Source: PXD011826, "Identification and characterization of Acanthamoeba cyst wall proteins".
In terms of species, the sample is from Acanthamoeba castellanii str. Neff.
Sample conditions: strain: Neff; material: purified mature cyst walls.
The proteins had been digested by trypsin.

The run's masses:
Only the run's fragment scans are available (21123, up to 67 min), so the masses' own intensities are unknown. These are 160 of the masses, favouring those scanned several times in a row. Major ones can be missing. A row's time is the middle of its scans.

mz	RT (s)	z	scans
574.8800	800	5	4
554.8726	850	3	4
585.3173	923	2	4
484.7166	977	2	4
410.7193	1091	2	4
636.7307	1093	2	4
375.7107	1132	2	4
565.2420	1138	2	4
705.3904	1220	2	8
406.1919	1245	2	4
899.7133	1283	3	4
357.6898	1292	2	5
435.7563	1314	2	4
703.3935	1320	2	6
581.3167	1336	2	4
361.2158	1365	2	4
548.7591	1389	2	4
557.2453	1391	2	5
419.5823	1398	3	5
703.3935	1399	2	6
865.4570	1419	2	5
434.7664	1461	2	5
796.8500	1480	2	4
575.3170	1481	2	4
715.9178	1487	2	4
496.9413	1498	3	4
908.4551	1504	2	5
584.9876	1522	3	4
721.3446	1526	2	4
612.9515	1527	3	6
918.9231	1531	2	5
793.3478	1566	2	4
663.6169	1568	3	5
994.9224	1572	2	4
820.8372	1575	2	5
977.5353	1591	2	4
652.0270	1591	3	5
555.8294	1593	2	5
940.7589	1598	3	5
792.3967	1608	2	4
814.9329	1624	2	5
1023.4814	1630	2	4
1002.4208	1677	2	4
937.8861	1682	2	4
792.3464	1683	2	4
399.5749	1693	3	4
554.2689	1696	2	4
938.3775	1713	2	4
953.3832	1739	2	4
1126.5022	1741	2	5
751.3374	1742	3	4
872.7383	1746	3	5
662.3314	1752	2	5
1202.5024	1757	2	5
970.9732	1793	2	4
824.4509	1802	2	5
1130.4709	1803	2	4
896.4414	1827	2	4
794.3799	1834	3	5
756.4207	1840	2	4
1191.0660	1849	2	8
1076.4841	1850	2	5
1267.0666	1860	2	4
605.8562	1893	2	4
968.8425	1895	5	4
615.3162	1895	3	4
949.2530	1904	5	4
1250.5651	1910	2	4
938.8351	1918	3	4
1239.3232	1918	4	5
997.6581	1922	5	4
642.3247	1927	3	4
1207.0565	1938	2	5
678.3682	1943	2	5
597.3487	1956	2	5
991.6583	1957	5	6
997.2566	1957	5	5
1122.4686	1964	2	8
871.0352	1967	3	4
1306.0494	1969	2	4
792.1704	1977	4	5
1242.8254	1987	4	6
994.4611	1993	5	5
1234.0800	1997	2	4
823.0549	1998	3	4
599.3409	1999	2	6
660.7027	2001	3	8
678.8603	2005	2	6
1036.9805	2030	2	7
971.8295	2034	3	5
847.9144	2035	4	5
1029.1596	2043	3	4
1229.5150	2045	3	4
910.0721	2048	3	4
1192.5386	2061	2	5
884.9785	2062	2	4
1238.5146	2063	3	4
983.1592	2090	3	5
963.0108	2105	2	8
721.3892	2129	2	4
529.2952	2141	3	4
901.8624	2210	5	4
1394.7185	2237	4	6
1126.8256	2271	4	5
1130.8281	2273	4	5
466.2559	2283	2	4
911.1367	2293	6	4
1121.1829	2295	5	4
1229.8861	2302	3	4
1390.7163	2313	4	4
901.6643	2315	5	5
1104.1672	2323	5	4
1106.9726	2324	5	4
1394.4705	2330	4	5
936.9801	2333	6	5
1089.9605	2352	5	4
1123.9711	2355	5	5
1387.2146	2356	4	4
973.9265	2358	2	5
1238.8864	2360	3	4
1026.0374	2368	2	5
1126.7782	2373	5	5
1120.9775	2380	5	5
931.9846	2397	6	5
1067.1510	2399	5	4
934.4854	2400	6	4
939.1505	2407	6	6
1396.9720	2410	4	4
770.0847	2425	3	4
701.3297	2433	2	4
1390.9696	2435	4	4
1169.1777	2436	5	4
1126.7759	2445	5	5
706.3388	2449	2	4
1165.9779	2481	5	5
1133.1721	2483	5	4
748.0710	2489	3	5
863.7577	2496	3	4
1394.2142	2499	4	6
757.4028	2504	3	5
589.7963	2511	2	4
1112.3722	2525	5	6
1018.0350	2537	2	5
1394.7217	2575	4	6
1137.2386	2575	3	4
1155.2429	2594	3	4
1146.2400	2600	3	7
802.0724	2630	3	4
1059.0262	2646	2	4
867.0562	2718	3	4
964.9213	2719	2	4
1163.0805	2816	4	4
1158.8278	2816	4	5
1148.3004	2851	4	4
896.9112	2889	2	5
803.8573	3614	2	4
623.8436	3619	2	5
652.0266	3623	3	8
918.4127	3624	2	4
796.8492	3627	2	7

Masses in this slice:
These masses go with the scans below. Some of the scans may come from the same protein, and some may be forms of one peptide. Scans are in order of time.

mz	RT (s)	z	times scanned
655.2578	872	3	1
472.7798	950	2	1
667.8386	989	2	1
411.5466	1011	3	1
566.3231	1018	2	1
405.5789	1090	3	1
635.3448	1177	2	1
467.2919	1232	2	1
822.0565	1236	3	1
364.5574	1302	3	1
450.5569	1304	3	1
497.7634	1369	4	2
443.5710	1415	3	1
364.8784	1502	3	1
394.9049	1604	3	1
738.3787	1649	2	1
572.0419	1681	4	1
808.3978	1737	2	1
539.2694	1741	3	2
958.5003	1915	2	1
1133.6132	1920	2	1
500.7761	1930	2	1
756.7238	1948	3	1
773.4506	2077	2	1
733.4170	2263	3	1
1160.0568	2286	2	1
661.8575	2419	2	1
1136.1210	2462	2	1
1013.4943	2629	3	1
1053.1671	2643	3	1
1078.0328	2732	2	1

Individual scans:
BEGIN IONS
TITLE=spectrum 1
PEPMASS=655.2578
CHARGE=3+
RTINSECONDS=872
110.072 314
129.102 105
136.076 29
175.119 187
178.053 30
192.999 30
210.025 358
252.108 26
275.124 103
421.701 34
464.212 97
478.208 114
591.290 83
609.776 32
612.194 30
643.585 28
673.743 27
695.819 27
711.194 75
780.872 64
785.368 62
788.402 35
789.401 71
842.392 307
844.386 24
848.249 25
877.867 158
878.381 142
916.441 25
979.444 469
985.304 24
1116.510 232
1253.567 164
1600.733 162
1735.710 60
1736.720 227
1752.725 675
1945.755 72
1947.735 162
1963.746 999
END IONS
Putative IDs: unknown

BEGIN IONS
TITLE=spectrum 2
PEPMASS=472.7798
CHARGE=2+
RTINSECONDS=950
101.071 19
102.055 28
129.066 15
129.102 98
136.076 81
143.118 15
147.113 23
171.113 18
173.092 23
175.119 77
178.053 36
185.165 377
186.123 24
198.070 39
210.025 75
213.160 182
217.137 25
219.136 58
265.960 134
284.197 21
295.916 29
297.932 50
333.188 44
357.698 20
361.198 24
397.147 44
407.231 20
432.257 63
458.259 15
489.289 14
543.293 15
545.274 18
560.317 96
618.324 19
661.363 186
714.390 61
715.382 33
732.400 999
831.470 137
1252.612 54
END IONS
Putative IDs:
- IVATQVASR (99%)
From: aldehyde dehydrogenase (NAD(+)) (ACA1_164050, L8GTX1)
Matched peaks: 732.40 y(7); 185.17 a(2); 661.36 y(6); 213.16 b(2); 831.47 y(8); 560.32 y(5); 175.12 y(1); 432.26 y(4); 714.39 y(7)-H2O; 333.19 y(3); 173.09 int AT; 284.20 b(3); 357.70 y(7)-H2O++; 407.23 y(8)-H2O++; 101.07 imm Q; 171.11 int VA; 143.12 int VA-CO; 543.29 y(5)-NH3

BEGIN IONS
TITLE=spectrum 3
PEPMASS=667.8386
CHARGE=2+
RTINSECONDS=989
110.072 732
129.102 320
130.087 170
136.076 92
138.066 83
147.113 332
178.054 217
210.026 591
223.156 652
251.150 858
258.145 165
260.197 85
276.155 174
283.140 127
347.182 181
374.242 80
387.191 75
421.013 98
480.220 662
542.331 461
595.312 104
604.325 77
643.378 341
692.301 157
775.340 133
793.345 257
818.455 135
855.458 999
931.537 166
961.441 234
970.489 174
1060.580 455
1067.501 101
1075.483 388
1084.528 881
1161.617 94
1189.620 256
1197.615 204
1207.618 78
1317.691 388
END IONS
Putative IDs:
- HLNDPDTPANIK (99%)
From: Ras subfamily protein, putative (ACA1_064410, L8GXE8)
Matched peaks: 855.46 y(8); 1084.53 y(10); 251.15 b(2); 110.07 imm H; 480.22 b(4); 223.16 a(2); 542.33 y(5); 1075.48 b(10); 643.38 y(6); 147.11 y(1); 129.10 y(1)-H2O; 793.35 b(7); 961.44 b(9); 1197.62 y(11); 347.18 b(3)-H2O; 970.49 y(9); 130.09 y(1)-NH3; 692.30 b(6); 775.34 b(7)-H2O; 283.14 int PAN; 1067.50 y(10)-NH3; 260.20 y(2); 374.24 y(3)

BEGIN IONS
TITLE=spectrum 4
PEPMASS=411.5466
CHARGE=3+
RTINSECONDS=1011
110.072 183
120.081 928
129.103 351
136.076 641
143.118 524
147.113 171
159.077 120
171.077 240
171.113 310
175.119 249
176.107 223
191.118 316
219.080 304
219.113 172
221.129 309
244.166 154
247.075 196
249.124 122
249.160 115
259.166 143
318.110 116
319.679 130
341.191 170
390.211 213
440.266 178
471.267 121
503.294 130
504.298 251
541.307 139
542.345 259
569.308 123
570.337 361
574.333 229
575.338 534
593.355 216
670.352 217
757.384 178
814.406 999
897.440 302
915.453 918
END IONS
Putative IDs:
- VAFTGSTEVGHK (99%)
From: Aldehyde dehydrogenase, mitochondrial, putative (ACA1_280650, L8H998)
Matched peaks: 814.41 y(8); 120.08 imm F; 915.45 y(9); 143.12 a(2); 129.10 y(1)-H2O; 191.12 int AF-CO; 171.11 b(2); 221.13 int FT-CO; 897.44 y(9)-H2O; 670.35 y(6); 110.07 imm H; 757.38 y(7); 440.27 y(4); 219.11 int AF; 147.11 y(1); 341.19 y(3); 569.31 y(5); 249.12 int FT; 159.08 int TG

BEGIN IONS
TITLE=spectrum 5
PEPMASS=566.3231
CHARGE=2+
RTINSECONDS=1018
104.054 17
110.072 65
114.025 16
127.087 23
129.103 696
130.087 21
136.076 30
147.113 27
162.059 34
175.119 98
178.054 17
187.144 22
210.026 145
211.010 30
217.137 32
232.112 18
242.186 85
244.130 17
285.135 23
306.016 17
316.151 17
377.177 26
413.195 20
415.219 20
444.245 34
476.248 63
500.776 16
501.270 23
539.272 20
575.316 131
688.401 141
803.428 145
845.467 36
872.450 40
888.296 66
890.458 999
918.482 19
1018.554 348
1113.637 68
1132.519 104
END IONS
Putative IDs:
- LKSDWELLK (99%)
From: Tyrosine--tRNA ligase (ACA1_069770, L8HDT0)
Matched peaks: 890.46 y(7); 129.10 y(1)-H2O; 1018.55 y(8); 803.43 y(6); 688.40 y(5); 242.19 b(2); 872.45 b(7); 444.25 b(4); 147.11 y(1); 501.27 y(8)-NH3++; 130.09 y(1)-NH3; 500.78 y(8)-H2O++

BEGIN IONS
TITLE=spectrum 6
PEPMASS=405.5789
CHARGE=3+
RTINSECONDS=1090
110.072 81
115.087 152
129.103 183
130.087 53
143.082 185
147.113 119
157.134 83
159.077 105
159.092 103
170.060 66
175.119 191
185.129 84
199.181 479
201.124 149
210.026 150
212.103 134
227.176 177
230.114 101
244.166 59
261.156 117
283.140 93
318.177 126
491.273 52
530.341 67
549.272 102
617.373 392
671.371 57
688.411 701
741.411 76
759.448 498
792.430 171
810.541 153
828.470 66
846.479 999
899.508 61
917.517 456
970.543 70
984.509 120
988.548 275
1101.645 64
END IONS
Putative IDs:
- ILAASAASNLKR (99%)
From: Aldehyde dehydrogenase, mitochondrial, putative (ACA1_280650, L8H998)
Matched peaks: 846.48 y(8); 688.41 y(6); 759.45 y(7); 199.18 a(2); 917.52 y(9); 617.37 y(5); 988.55 y(10); 175.12 y(1); 143.08 int AA; 227.18 b(2); 115.09 int AA-CO; 212.10 int AAS-H2O; 159.08 int AS; 230.11 int AAS; 185.13 int LA; 157.13 int LA-CO; 970.54 y(10)-H2O; 530.34 y(4); 828.47 y(8)-H2O; 1101.65 y(11); 899.51 y(9)-H2O

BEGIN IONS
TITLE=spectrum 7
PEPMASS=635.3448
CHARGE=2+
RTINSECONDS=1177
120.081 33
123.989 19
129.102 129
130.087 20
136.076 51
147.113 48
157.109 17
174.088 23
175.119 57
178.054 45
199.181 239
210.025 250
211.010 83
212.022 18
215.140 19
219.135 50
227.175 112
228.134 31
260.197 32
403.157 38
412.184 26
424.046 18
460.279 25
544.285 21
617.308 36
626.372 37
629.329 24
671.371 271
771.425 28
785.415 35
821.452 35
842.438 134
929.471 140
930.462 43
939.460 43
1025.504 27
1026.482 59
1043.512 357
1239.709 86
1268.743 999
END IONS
Putative IDs:
- LLNSGNPNAELK (99%)
From: Vacuolar protein 8 (ACA1_275830, L8GQE7)
Matched peaks: 1043.51 y(10); 671.37 y(6); 199.18 a(2); 929.47 y(9); 842.44 y(8); 129.10 y(1)-H2O; 227.18 b(2); 1026.48 y(10)-NH3; 147.11 y(1); 785.42 y(7); 260.20 y(2); 1025.50 y(10)-H2O; 412.18 int PNAE; 460.28 y(4); 130.09 y(1)-NH3

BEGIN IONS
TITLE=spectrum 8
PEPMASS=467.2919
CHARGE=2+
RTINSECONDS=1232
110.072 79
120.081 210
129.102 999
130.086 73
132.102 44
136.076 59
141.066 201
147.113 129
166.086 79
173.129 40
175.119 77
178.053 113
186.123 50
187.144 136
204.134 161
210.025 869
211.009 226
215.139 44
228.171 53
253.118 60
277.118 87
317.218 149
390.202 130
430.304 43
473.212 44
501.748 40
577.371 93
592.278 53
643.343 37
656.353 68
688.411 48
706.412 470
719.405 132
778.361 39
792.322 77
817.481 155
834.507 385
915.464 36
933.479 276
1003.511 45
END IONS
Putative IDs:
- VKEFIIGK (99%)
From: Protein translation factor, putative (ACA1_374520, L8GHP9)
Matched peaks: 129.10 y(1)-H2O; 706.41 y(6); 834.51 y(7); 120.08 imm F; 204.13 y(2); 817.48 y(7)-NH3; 317.22 y(3); 390.20 int EFI; 147.11 y(1); 577.37 y(5); 130.09 y(1)-NH3; 228.17 b(2); 186.12 y(2)-H2O; 430.30 y(4)

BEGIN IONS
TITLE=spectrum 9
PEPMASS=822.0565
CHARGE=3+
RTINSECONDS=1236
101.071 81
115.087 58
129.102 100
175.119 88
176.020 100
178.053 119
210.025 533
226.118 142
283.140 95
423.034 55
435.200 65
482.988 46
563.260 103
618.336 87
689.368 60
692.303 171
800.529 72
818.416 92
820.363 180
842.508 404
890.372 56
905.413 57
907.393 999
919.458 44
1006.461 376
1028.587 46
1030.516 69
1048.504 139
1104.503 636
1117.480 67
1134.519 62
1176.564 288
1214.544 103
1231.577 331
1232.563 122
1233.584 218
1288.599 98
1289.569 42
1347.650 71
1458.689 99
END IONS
Putative IDs:
- VGNPLHAETEQGPQVSQEQMER (99%)
From: Aldehyde dehydrogenase, mitochondrial, putative (ACA1_280650, L8H998)
Matched peaks: 907.39 y(7); 1006.46 y(8); 1231.58 y(10); 1176.56 b(11); 1233.58 b(12); 820.36 y(6); 692.30 y(5); 226.12 int PQ; 1048.50 b(10); 1214.54 y(10)-NH3; 563.26 y(4); 129.10 a(2); 1458.69 b(14); 1288.60 y(11); 283.14 int QGP; 818.42 b(8); 175.12 y(1); 618.34 b(6); 101.07 imm Q; 435.20 y(3); 1134.52 y(9); 689.37 b(7); 890.37 y(7)-NH3; 919.46 b(9)

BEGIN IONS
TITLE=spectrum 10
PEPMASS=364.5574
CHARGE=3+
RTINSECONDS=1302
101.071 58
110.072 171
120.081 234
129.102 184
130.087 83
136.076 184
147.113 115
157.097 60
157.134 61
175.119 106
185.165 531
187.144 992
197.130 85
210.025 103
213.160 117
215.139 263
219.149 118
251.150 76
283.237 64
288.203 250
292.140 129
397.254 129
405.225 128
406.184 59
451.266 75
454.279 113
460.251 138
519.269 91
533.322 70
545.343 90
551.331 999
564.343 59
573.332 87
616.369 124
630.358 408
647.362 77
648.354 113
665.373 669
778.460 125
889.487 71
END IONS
Putative IDs:
- VLTINPGHLK (99%)
From: NIPSNAP family protein (ACA1_091910, L8GKH2)
Matched peaks: 551.33 y(5); 187.14 int LT-CO; 665.37 y(6); 185.17 a(2); 215.14 int LT; 129.10 y(1)-H2O; 110.07 imm H; 292.14 int PGH; 397.25 y(3); 405.23 int PGHL; 778.46 y(7); 213.16 b(2); 147.11 y(1); 454.28 y(4); 197.13 int LT-H2O; 130.09 y(1)-NH3; 251.15 int HL; 406.18 int NPGH

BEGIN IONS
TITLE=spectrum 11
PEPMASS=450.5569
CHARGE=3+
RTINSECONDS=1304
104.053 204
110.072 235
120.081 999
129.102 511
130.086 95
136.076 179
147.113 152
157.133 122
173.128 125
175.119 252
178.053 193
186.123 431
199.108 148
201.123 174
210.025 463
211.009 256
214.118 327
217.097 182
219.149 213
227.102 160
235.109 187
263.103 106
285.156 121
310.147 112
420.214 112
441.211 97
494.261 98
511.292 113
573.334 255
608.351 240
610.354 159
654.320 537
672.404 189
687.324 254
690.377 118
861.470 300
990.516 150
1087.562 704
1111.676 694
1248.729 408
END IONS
Putative IDs:
- FDPEAELKSEGK (90%)
From: Protein translation factor, putative (ACA1_374520, L8GHP9)
Matched peaks: 120.08 imm F; 1087.56 y(10); 129.10 y(1)-H2O; 186.12 y(2)-H2O; 861.47 y(8); 235.11 a(2); 147.11 y(1); 990.52 y(9); 420.21 y(4); 263.10 b(2); 130.09 y(1)-NH3

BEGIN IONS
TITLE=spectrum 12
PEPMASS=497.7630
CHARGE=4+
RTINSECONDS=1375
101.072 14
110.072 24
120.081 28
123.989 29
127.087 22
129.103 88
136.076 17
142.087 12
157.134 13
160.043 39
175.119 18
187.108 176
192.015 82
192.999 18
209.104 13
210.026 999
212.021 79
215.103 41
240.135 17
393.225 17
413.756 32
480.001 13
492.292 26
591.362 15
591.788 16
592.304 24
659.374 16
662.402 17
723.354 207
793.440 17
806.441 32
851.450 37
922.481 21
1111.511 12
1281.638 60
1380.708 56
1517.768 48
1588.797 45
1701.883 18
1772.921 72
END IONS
Putative IDs:
- DVALAHVVAMEKPEAGGHR via the M+1 peak (99%)
From: NAD dependent epimerase/dehydratase family protein (ACA1_141530, L8HAB8)
Matched peaks: 723.35 y(7); 187.11 a(2); 1772.92 y(17); 1281.64 y(12); 1380.71 y(13); 1517.77 y(14); 1588.80 y(15); 215.10 b(2); 851.45 y(8); 110.07 imm H; 175.12 y(1); 1701.88 y(16); 393.23 int ALAH; 591.79 y(11)++

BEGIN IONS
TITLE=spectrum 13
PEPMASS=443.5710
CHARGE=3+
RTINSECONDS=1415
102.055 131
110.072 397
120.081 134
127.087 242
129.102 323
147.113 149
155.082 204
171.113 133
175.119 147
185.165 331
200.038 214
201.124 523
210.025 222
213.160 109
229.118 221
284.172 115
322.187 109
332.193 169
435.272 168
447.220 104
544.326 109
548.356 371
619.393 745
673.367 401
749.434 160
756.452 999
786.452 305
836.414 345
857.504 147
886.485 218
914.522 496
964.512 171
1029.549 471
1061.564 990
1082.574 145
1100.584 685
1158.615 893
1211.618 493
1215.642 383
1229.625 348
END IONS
Putative IDs: none found
Several fragments fit a peptide of similar m/z: LGPPKFELDGQK (3+), giving 147.11 y(1); 171.11 b(2); 332.19 y(3); 447.22 y(4); 836.41 y(7); 964.51 y(8); 1061.56 y(9); 1158.62 y(10); 1215.64 y(11)

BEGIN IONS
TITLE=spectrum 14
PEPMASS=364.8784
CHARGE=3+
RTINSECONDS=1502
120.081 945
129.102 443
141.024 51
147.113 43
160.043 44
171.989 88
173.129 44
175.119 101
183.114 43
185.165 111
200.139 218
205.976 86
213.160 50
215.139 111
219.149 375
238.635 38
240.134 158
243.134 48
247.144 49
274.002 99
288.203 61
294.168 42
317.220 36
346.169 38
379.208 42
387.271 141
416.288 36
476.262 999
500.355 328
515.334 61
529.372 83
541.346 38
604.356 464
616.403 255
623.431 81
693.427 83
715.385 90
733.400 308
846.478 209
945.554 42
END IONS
Putative IDs:
- FVLEKPFGR (99%)
From: Glucose-6-phosphate 1-dehydrogenase (ACA1_158530, L8HBJ1)
Matched peaks: 476.26 y(4); 120.08 imm F; 604.36 y(5); 219.15 a(2); 733.40 y(6); 846.48 y(7); 185.17 int VL-CO; 215.14 int LE-CO; 175.12 y(1); 715.39 y(6)-H2O; 213.16 int VL; 247.14 b(2); 243.13 int LE; 945.55 y(8); 379.21 y(3); 294.17 y(5)-NH3++; 238.64 y(4)++

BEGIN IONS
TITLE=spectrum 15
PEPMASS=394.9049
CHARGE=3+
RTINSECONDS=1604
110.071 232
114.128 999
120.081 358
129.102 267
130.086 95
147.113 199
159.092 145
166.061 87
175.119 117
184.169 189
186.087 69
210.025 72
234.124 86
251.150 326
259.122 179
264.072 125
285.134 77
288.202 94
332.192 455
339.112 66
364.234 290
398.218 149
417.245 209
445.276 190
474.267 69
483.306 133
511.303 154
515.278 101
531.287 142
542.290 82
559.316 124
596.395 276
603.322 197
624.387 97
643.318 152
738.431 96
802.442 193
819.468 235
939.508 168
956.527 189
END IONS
Putative IDs:
- ILHFINIGQK (99%)
From: Aldehyde dehydrogenase, mitochondrial, putative (ACA1_280650, L8H998)
Matched peaks: 332.19 y(3); 120.08 imm F; 251.15 int LH; 364.23 b(3); 596.40 a(5); 129.10 y(1)-H2O; 819.47 y(7); 110.07 imm H; 147.11 y(1); 802.44 y(7)-NH3; 445.28 y(4); 956.53 y(8); 939.51 y(8)-NH3; 511.30 b(4); 398.22 int LHF; 483.31 a(4); 559.32 y(5); 624.39 b(5); 738.43 b(6); 130.09 y(1)-NH3; 542.29 y(5)-NH3; 285.13 int HF; 186.09 int GQ

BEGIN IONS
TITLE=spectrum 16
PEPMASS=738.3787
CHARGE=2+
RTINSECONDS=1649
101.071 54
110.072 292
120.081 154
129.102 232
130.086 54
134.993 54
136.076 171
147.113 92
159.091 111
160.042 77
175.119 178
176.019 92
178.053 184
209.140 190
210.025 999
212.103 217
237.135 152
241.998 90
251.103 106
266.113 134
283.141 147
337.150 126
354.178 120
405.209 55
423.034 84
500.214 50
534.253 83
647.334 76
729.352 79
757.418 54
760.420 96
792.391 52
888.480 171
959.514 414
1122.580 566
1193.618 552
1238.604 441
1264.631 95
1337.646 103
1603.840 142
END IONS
Putative IDs:
- NPAAYAQLLETER (99%)
From: SCPlike extracellular, putative (ACA1_094180, L8GKY5)
Matched peaks: 1122.58 y(9); 1193.62 y(10); 959.51 y(8); 212.10 b(2); 175.12 y(1); 888.48 y(7); 136.08 imm Y; 283.14 b(3); 266.11 b(3)-NH3; 337.15 b(4)-NH3; 354.18 b(4); 760.42 y(6); 534.25 y(4); 647.33 y(5); 405.21 y(3); 101.07 imm Q; 500.21 b(5)-NH3

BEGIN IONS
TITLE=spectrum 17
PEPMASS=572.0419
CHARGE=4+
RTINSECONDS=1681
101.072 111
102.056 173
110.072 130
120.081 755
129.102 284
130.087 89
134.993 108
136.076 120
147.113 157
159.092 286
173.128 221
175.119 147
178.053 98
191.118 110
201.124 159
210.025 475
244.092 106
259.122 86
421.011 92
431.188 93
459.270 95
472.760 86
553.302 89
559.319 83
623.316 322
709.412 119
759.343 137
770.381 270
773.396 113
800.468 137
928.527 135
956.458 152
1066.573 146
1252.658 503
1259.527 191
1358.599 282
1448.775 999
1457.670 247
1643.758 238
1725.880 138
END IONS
Putative IDs:
- FANEVFEPVWNKDHIANVR (90%)
From: Glucose-6-phosphate 1-dehydrogenase (ACA1_158530, L8HBJ1)
Matched peaks: 1448.78 y(12); 120.08 imm F; 1252.66 y(10); 159.09 imm W; 102.06 imm E; 175.12 y(1); 1066.57 y(9); 110.07 imm H; 709.41 y(6); 191.12 a(2); 459.27 y(4)

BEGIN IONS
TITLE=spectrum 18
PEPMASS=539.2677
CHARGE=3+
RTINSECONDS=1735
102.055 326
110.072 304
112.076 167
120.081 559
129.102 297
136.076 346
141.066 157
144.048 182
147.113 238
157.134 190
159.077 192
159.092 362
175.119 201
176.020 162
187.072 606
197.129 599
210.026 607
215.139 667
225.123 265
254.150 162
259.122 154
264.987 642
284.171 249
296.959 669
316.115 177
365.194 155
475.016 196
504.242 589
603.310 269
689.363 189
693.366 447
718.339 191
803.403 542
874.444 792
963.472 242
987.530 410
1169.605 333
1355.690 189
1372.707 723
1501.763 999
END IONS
Putative IDs:
- ELGEEALANYLEHK (90%)
From: Aldehyde dehydrogenase, mitochondrial, putative (ACA1_280650, L8H998)
Matched peaks: 874.44 y(7); 215.14 a(2); 803.40 y(6); 987.53 y(8); 136.08 imm Y; 1169.61 y(10)-H2O; 102.06 a(1); 110.07 imm H; 129.10 y(1)-H2O; 225.12 b(2)-H2O; 284.17 y(2); 147.11 y(1); 689.36 y(5); 316.12 int GEE

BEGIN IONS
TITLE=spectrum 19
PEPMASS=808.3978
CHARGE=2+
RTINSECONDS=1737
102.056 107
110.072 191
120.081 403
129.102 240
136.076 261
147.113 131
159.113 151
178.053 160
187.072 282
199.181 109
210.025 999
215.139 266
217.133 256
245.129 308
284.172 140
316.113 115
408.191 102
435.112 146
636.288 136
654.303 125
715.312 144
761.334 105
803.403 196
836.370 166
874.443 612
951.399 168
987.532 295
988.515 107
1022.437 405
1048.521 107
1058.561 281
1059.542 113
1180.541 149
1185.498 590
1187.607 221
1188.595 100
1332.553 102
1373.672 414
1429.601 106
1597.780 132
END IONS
Same neutral mass as scan 18, in a different charge state and at about the same time. Recurring here: that scan's y(1), y(2), y(6), y(7) and y(8).
Putative IDs:
- ELGEEALANYLEHK (90%)
From: Aldehyde dehydrogenase, mitochondrial, putative (ACA1_280650, L8H998)
Matched peaks: 874.44 y(7); 1373.67 y(12); 987.53 y(8); 1058.56 y(9); 215.14 a(2); 136.08 imm Y; 129.10 y(1)-H2O; 1187.61 y(10); 803.40 y(6); 110.07 imm H; 284.17 y(2); 147.11 y(1); 316.11 int GEE; 102.06 a(1)

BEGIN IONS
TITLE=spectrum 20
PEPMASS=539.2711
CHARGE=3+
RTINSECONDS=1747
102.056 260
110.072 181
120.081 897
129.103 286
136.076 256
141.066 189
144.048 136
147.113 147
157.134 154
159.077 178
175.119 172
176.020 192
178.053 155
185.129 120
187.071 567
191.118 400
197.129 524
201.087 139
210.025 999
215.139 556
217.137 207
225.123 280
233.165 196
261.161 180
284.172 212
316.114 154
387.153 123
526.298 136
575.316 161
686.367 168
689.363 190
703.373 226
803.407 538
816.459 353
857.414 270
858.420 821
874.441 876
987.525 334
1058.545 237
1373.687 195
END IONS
Same precursor as scan 18 and at about the same time. Recurring here: scan 18's y(1), y(2), y(5), y(6), y(7) and y(8).
Putative IDs:
- ELGEEALANYLEHK (99%)
From: Aldehyde dehydrogenase, mitochondrial, putative (ACA1_280650, L8H998)
Matched peaks: 874.44 y(7); 215.14 a(2); 803.41 y(6); 987.53 y(8); 129.10 y(1)-H2O; 225.12 b(2)-H2O; 857.41 y(7)-NH3; 102.06 a(1); 136.08 imm Y; 284.17 y(2); 1373.69 y(12); 689.36 y(5); 110.07 imm H; 316.11 int GEE; 147.11 y(1); 526.30 y(4); 387.15 int GEEA

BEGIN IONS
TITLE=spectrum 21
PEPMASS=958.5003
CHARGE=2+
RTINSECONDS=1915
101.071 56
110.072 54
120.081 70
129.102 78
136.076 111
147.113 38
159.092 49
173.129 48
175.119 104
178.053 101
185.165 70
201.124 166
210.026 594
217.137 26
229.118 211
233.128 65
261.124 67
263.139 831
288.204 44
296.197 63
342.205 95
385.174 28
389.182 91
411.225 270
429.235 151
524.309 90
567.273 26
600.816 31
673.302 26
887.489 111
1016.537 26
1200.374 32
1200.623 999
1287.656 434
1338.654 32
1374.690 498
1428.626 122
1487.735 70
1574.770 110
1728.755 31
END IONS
Putative IDs:
- DILSLSSPSEGTQELALR (99%)
From: Vacuolar protein 8 (ACA1_275830, L8GQE7)
Matched peaks: 1200.62 y(11); 1374.69 y(13); 1287.66 y(12); 411.23 b(4)-H2O; 229.12 b(2); 201.12 a(2); 429.24 b(4); 887.49 y(8); 175.12 y(1); 342.21 b(3); 524.31 b(5)-H2O; 101.07 imm Q; 288.20 y(2); 600.82 y(11)++; 1016.54 y(9)

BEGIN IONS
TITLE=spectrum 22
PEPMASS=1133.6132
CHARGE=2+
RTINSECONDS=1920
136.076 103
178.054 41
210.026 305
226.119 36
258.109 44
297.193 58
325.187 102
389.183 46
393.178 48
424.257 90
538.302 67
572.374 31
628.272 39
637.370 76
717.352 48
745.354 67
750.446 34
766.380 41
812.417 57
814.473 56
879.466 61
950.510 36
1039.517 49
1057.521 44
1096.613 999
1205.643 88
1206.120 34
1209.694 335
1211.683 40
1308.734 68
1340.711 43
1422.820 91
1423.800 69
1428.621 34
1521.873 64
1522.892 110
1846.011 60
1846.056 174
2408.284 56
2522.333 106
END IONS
Putative IDs:
- EAGYPAGVVNVLPGQGNAGALLAK (90%)
From: Aldehyde dehydrogenase, mitochondrial, putative (ACA1_280650, L8H998)
Matched peaks: 1096.61 y(12); 1209.69 y(13); 1846.06 y(20); 136.08 imm Y; 325.19 int PAGV; 1422.82 y(15); 424.26 int NVLP; 745.35 b(8); 538.30 int PAGVVN; 1521.87 y(16); 814.47 y(9); 1039.52 b(11)-H2O; 717.35 a(8); 389.18 int AGYP; 1057.52 b(11); 258.11 b(3); 628.27 b(7)-H2O; 226.12 int PAG; 572.37 y(6)

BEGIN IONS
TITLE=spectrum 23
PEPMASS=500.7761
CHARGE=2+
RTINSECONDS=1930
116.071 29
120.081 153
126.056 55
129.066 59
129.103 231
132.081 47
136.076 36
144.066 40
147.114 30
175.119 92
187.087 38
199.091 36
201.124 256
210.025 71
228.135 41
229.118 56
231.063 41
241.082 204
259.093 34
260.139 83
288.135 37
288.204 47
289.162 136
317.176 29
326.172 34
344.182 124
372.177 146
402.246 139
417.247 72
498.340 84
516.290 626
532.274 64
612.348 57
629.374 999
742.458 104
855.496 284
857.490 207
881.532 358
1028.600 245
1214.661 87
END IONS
Putative IDs:
- [Acetyl]-TDILNLGGR (99%)
From: Protein translation factor, putative (ACA1_374520, L8GHP9)
Matched peaks: 629.37 y(6); 516.29 y(5); 201.12 int DI-CO; 857.49 y(8); 241.08 b(2)-H2O; 372.18 b(3); 402.25 y(4); 289.16 y(3); 344.18 a(3); 742.46 y(7); 175.12 y(1); 612.35 y(6)-NH3; 229.12 int DI; 228.14 int LN; 144.07 b(1); 259.09 b(2); 116.07 a(1)

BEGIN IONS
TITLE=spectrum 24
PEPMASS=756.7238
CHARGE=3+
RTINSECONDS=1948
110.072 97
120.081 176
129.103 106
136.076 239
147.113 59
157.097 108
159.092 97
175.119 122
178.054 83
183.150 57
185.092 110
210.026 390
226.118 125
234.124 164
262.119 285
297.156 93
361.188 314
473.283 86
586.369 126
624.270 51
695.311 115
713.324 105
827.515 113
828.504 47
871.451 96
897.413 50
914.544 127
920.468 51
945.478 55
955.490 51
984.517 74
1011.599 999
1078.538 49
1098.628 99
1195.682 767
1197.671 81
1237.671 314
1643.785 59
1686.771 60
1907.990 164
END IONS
Putative IDs:
- NFVPQAGGSGSAPSPSAGLLNALR (90%)
From: Ras subfamily protein, putative (ACA1_064410, L8GXE8)
Matched peaks: 1011.60 y(10); 1195.68 y(12); 361.19 b(3); 262.12 b(2); 120.08 imm F; 1907.99 y(21); 234.12 a(2); 914.54 y(9); 586.37 y(5); 226.12 int PQ; 175.12 y(1); 827.52 y(8); 185.09 int PS; 157.10 int PS-CO; 1098.63 y(11); 297.16 int PQA; 473.28 y(4)

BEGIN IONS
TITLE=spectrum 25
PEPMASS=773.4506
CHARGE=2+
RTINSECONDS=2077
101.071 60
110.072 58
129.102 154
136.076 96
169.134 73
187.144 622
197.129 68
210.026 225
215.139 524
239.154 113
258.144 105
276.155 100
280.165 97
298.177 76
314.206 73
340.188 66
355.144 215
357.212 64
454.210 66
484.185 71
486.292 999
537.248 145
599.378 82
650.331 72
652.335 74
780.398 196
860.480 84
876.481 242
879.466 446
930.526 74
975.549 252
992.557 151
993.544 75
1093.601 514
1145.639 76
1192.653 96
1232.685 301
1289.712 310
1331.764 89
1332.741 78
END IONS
Putative IDs:
- TIVSGLVNYIPIEK (99%)
From: Tyrosine--tRNA ligase (ACA1_069770, L8HDT0)
Matched peaks: 486.29 y(4); 187.14 a(2); 215.14 b(2); 1232.69 y(11); 975.55 y(8); 876.48 y(7); 129.10 y(1)-H2O; 258.14 y(2)-H2O; 276.16 y(2); 136.08 imm Y; 1331.76 y(12); 599.38 y(5); 314.21 b(3); 197.13 b(2)-H2O; 340.19 int PIE; 357.21 int IVSG

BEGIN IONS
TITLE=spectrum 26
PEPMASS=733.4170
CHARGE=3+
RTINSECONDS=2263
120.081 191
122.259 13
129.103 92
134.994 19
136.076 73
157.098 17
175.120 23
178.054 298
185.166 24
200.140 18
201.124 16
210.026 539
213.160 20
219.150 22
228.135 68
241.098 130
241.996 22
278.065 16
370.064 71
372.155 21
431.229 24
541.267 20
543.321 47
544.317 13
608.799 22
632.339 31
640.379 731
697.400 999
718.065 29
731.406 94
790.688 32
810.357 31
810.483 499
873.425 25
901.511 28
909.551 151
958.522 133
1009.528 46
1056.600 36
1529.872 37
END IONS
Putative IDs:
- GKFDLAVINPSFVLGPPLSAR (99%)
From: NAD dependent epimerase/dehydratase family protein (ACA1_141530, L8HAB8)
Matched peaks: 697.40 y(7); 640.38 y(6); 810.48 y(8); 120.08 imm F; 909.55 y(9); 958.52 b(9); 731.41 b(7); 228.14 int IN; 543.32 y(5); 1056.60 y(10); 632.34 b(6); 431.23 int PSFV; 185.17 int VI-CO; 175.12 y(1); 213.16 int VI; 200.14 int IN-CO; 201.12 int LS

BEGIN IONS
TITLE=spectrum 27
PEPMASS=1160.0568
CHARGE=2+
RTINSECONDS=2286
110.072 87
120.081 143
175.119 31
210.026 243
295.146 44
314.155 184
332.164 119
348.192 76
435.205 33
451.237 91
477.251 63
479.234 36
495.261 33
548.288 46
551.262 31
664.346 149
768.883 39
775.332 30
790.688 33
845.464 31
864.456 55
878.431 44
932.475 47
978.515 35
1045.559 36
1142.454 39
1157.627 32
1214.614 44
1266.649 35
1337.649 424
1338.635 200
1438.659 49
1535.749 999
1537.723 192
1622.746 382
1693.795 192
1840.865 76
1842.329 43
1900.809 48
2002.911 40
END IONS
Putative IDs:
- MSLFFASPTPMMNSLSETTVK (90%)
From: Ras subfamily protein, putative (ACA1_064410, L8GXE8)
Matched peaks: 1535.75 y(14); 1337.65 y(12); 1622.75 y(15); 1693.80 y(16); 314.16 b(3)-H2O; 664.35 y(6); 120.08 imm F; 332.16 b(3); 451.24 a(4); 1840.87 y(17); 348.19 int SLF; 864.46 y(8); 295.15 int FF; 479.23 b(4); 978.52 y(9); 495.26 int SLFF

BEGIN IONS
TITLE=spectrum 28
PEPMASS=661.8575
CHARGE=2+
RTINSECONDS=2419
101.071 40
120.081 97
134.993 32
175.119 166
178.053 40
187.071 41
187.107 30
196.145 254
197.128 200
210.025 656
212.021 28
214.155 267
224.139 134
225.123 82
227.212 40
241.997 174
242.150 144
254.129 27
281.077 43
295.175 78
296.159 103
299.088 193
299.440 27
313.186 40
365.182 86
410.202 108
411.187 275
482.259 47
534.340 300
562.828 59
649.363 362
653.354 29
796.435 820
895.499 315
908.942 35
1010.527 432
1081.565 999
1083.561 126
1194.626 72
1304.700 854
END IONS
Putative IDs:
- QLADVFDFVLR (99%)
From: Ras subfamily protein, putative (ACA1_064410, L8GXE8)
Matched peaks: 1081.57 y(9); 796.44 y(6); 1010.53 y(8); 649.36 y(5); 895.50 y(7); 534.34 y(4); 411.19 b(4)-NH3; 214.16 a(2); 175.12 y(1); 242.15 b(2); 224.14 b(2)-H2O; 410.20 b(4)-H2O; 296.16 b(3)-NH3; 120.08 imm F; 225.12 b(2)-NH3; 295.18 b(3)-H2O; 187.07 int AD; 101.07 a(1); 313.19 b(3); 653.35 precursor-NH3++

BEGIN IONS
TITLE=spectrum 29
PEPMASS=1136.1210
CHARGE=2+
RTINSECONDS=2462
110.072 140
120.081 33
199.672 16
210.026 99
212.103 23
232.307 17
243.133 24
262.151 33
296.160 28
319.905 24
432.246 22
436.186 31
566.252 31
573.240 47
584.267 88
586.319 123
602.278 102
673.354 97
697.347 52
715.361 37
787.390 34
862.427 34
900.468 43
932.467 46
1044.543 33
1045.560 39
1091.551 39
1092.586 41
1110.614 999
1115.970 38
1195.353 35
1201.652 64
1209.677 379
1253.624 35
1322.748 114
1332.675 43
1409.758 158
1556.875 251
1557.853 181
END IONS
Putative IDs:
- ELASSGGIFSIVPLLNSPNVEK (99%)
From: Vacuolar protein 8 (ACA1_275830, L8GQE7)
Matched peaks: 1110.61 y(10); 1209.68 y(11); 1556.88 y(14); 586.32 y(5); 1322.75 y(12); 602.28 b(7); 673.35 y(6); 584.27 b(7)-H2O; 697.35 b(8)-H2O; 900.47 y(8); 1092.59 y(10)-H2O; 715.36 b(8); 862.43 b(9); 787.39 y(7); 120.08 imm F; 1044.54 b(11)-H2O; 296.16 b(3)-H2O; 243.13 b(2); 212.10 int PN

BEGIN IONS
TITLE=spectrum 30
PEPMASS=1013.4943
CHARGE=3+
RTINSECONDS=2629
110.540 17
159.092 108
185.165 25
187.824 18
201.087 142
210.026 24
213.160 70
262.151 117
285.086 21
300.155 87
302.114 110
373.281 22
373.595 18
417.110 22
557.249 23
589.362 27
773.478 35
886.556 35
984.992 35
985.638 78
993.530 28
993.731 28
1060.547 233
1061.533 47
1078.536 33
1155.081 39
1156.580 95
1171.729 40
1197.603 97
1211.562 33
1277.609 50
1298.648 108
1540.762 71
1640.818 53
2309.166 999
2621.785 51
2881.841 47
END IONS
Putative IDs:
- EAVWDEPGWSEIVELTHPLIQTMDSR (90%)
From: NIPSNAP family protein (ACA1_091910, L8GKH2)
Matched peaks: 2309.17 y(20); 1060.55 y(9); 201.09 b(2); 262.15 y(2); 302.11 int WD; 159.09 imm W; 1298.65 y(11); 1197.60 y(10); 300.16 b(3); 1540.76 y(13); 213.16 int IV; 1155.08 y(20)++; 984.99 y(17)++; 185.17 int IV-CO

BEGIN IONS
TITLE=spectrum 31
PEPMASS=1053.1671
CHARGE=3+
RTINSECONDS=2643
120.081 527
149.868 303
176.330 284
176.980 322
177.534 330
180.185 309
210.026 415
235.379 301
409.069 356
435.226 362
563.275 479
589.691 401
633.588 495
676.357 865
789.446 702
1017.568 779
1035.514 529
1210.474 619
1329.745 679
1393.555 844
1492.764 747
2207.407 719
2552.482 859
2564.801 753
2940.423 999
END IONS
Putative IDs: no peptide assigned

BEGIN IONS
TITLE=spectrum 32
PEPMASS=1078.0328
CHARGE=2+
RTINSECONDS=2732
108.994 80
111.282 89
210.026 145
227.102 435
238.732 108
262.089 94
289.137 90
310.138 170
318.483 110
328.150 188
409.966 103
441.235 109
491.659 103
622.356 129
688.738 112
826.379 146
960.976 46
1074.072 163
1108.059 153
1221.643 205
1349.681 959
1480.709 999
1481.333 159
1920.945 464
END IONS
Putative IDs:
- YAPETLMGALDELEQAYLK (90%)
From: Tryptophan synthase (ACA1_283560, L8H6M4)
Matched peaks: 1480.71 y(13); 1349.68 y(12); 1920.95 y(17); 227.10 int PE; 1221.64 y(10); 622.36 y(5); 960.98 y(17)++

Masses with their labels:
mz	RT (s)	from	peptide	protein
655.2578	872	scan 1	unlabelled	-
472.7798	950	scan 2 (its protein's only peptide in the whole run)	IVATQVASR	aldehyde dehydrogenase (NAD(+)) (L8GTX1) (rests on one peptide)
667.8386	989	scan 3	HLNDPDTPANIK	Ras subfamily protein, putative (L8GXE8)
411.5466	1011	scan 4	VAFTGSTEVGHK	Aldehyde dehydrogenase, mitochondrial, putative (L8H998)
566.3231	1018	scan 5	LKSDWELLK	Tyrosine--tRNA ligase (L8HDT0)
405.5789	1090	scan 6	ILAASAASNLKR	Aldehyde dehydrogenase, mitochondrial, putative (L8H998)
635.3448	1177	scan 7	LLNSGNPNAELK	Vacuolar protein 8 (L8GQE7)
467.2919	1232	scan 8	VKEFIIGK	Protein translation factor, putative (L8GHP9)
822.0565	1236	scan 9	VGNPLHAETEQGPQVSQEQMER	Aldehyde dehydrogenase, mitochondrial, putative (L8H998)
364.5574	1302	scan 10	VLTINPGHLK	NIPSNAP family protein (L8GKH2)
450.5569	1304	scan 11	FDPEAELKSEGK	Protein translation factor, putative (L8GHP9)
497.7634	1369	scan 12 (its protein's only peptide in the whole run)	DVALAHVVAMEKPEAGGHR via the M+1 peak	NAD dependent epimerase/dehydratase family protein (L8HAB8) (rests on one peptide)
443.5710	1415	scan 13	unlabelled	-
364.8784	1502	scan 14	FVLEKPFGR	Glucose-6-phosphate 1-dehydrogenase (L8HBJ1)
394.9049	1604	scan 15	ILHFINIGQK	Aldehyde dehydrogenase, mitochondrial, putative (L8H998)
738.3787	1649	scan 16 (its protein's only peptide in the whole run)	NPAAYAQLLETER	SCPlike extracellular, putative (L8GKY5) (rests on one peptide)
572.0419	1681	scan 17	FANEVFEPVWNKDHIANVR	Glucose-6-phosphate 1-dehydrogenase (L8HBJ1)
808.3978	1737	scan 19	ELGEEALANYLEHK	Aldehyde dehydrogenase, mitochondrial, putative (L8H998)
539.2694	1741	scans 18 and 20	ELGEEALANYLEHK	Aldehyde dehydrogenase, mitochondrial, putative (L8H998)
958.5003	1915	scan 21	DILSLSSPSEGTQELALR	Vacuolar protein 8 (L8GQE7)
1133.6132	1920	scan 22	EAGYPAGVVNVLPGQGNAGALLAK	Aldehyde dehydrogenase, mitochondrial, putative (L8H998)
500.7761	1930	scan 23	[Acetyl]-TDILNLGGR	Protein translation factor, putative (L8GHP9)
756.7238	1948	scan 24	NFVPQAGGSGSAPSPSAGLLNALR	Ras subfamily protein, putative (L8GXE8)
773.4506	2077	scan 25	TIVSGLVNYIPIEK	Tyrosine--tRNA ligase (L8HDT0)
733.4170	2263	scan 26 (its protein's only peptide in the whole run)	GKFDLAVINPSFVLGPPLSAR	NAD dependent epimerase/dehydratase family protein (L8HAB8) (rests on one peptide)
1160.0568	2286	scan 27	MSLFFASPTPMMNSLSETTVK	Ras subfamily protein, putative (L8GXE8)
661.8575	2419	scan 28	QLADVFDFVLR	Ras subfamily protein, putative (L8GXE8)
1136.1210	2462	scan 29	ELASSGGIFSIVPLLNSPNVEK	Vacuolar protein 8 (L8GQE7)
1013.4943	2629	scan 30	EAVWDEPGWSEIVELTHPLIQTMDSR	NIPSNAP family protein (L8GKH2)
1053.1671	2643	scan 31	unlabelled	-
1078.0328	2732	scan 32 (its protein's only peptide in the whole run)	YAPETLMGALDELEQAYLK	Tryptophan synthase (L8H6M4) (rests on one peptide)

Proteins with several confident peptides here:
- Scans 3, 24, 27 and 28: 4 peptides of Ras subfamily protein, putative (ACA1_064410, L8GXE8). These scans cover residues 104-114, 158-178, 257-280 and 285-296 of its 302 residues.
- Scans 4, 6, 9, 15, 18, 19, 20 and 22: 6 peptides of Aldehyde dehydrogenase, mitochondrial, putative (ACA1_280650, L8H998). These scans cover residues 249-272, 279-302, 369-400 and 514-527 of its 534 residues.
- Scans 5 and 25: 2 peptides of Tyrosine--tRNA ligase (ACA1_069770, L8HDT0). These scans cover residues 101-109 and 440-453 of its 566 residues.
- Scans 7, 21 and 29: 3 peptides of Vacuolar protein 8 (ACA1_275830, L8GQE7). These scans cover residues 203-220, 360-381 and 415-426 of its 519 residues.
- Scans 8, 11 and 23: 3 peptides of Protein translation factor, putative (ACA1_374520, L8GHP9). These scans cover residues 2-22 and 90-97 of its 110 residues.
- Scans 10 and 30: 2 peptides of NIPSNAP family protein (ACA1_091910, L8GKH2). These scans cover residues 90-99 and 259-284 of its 295 residues.
- Scans 12 and 26: 2 peptides of NAD dependent epimerase/dehydratase family protein (ACA1_141530, L8HAB8). These scans cover residues 180-200 and 234-252 of its 333 residues.
- Scans 14 and 17: 2 peptides of Glucose-6-phosphate 1-dehydrogenase (ACA1_158530, L8HBJ1). These scans cover residues 161-169 and 210-228 of its 499 residues.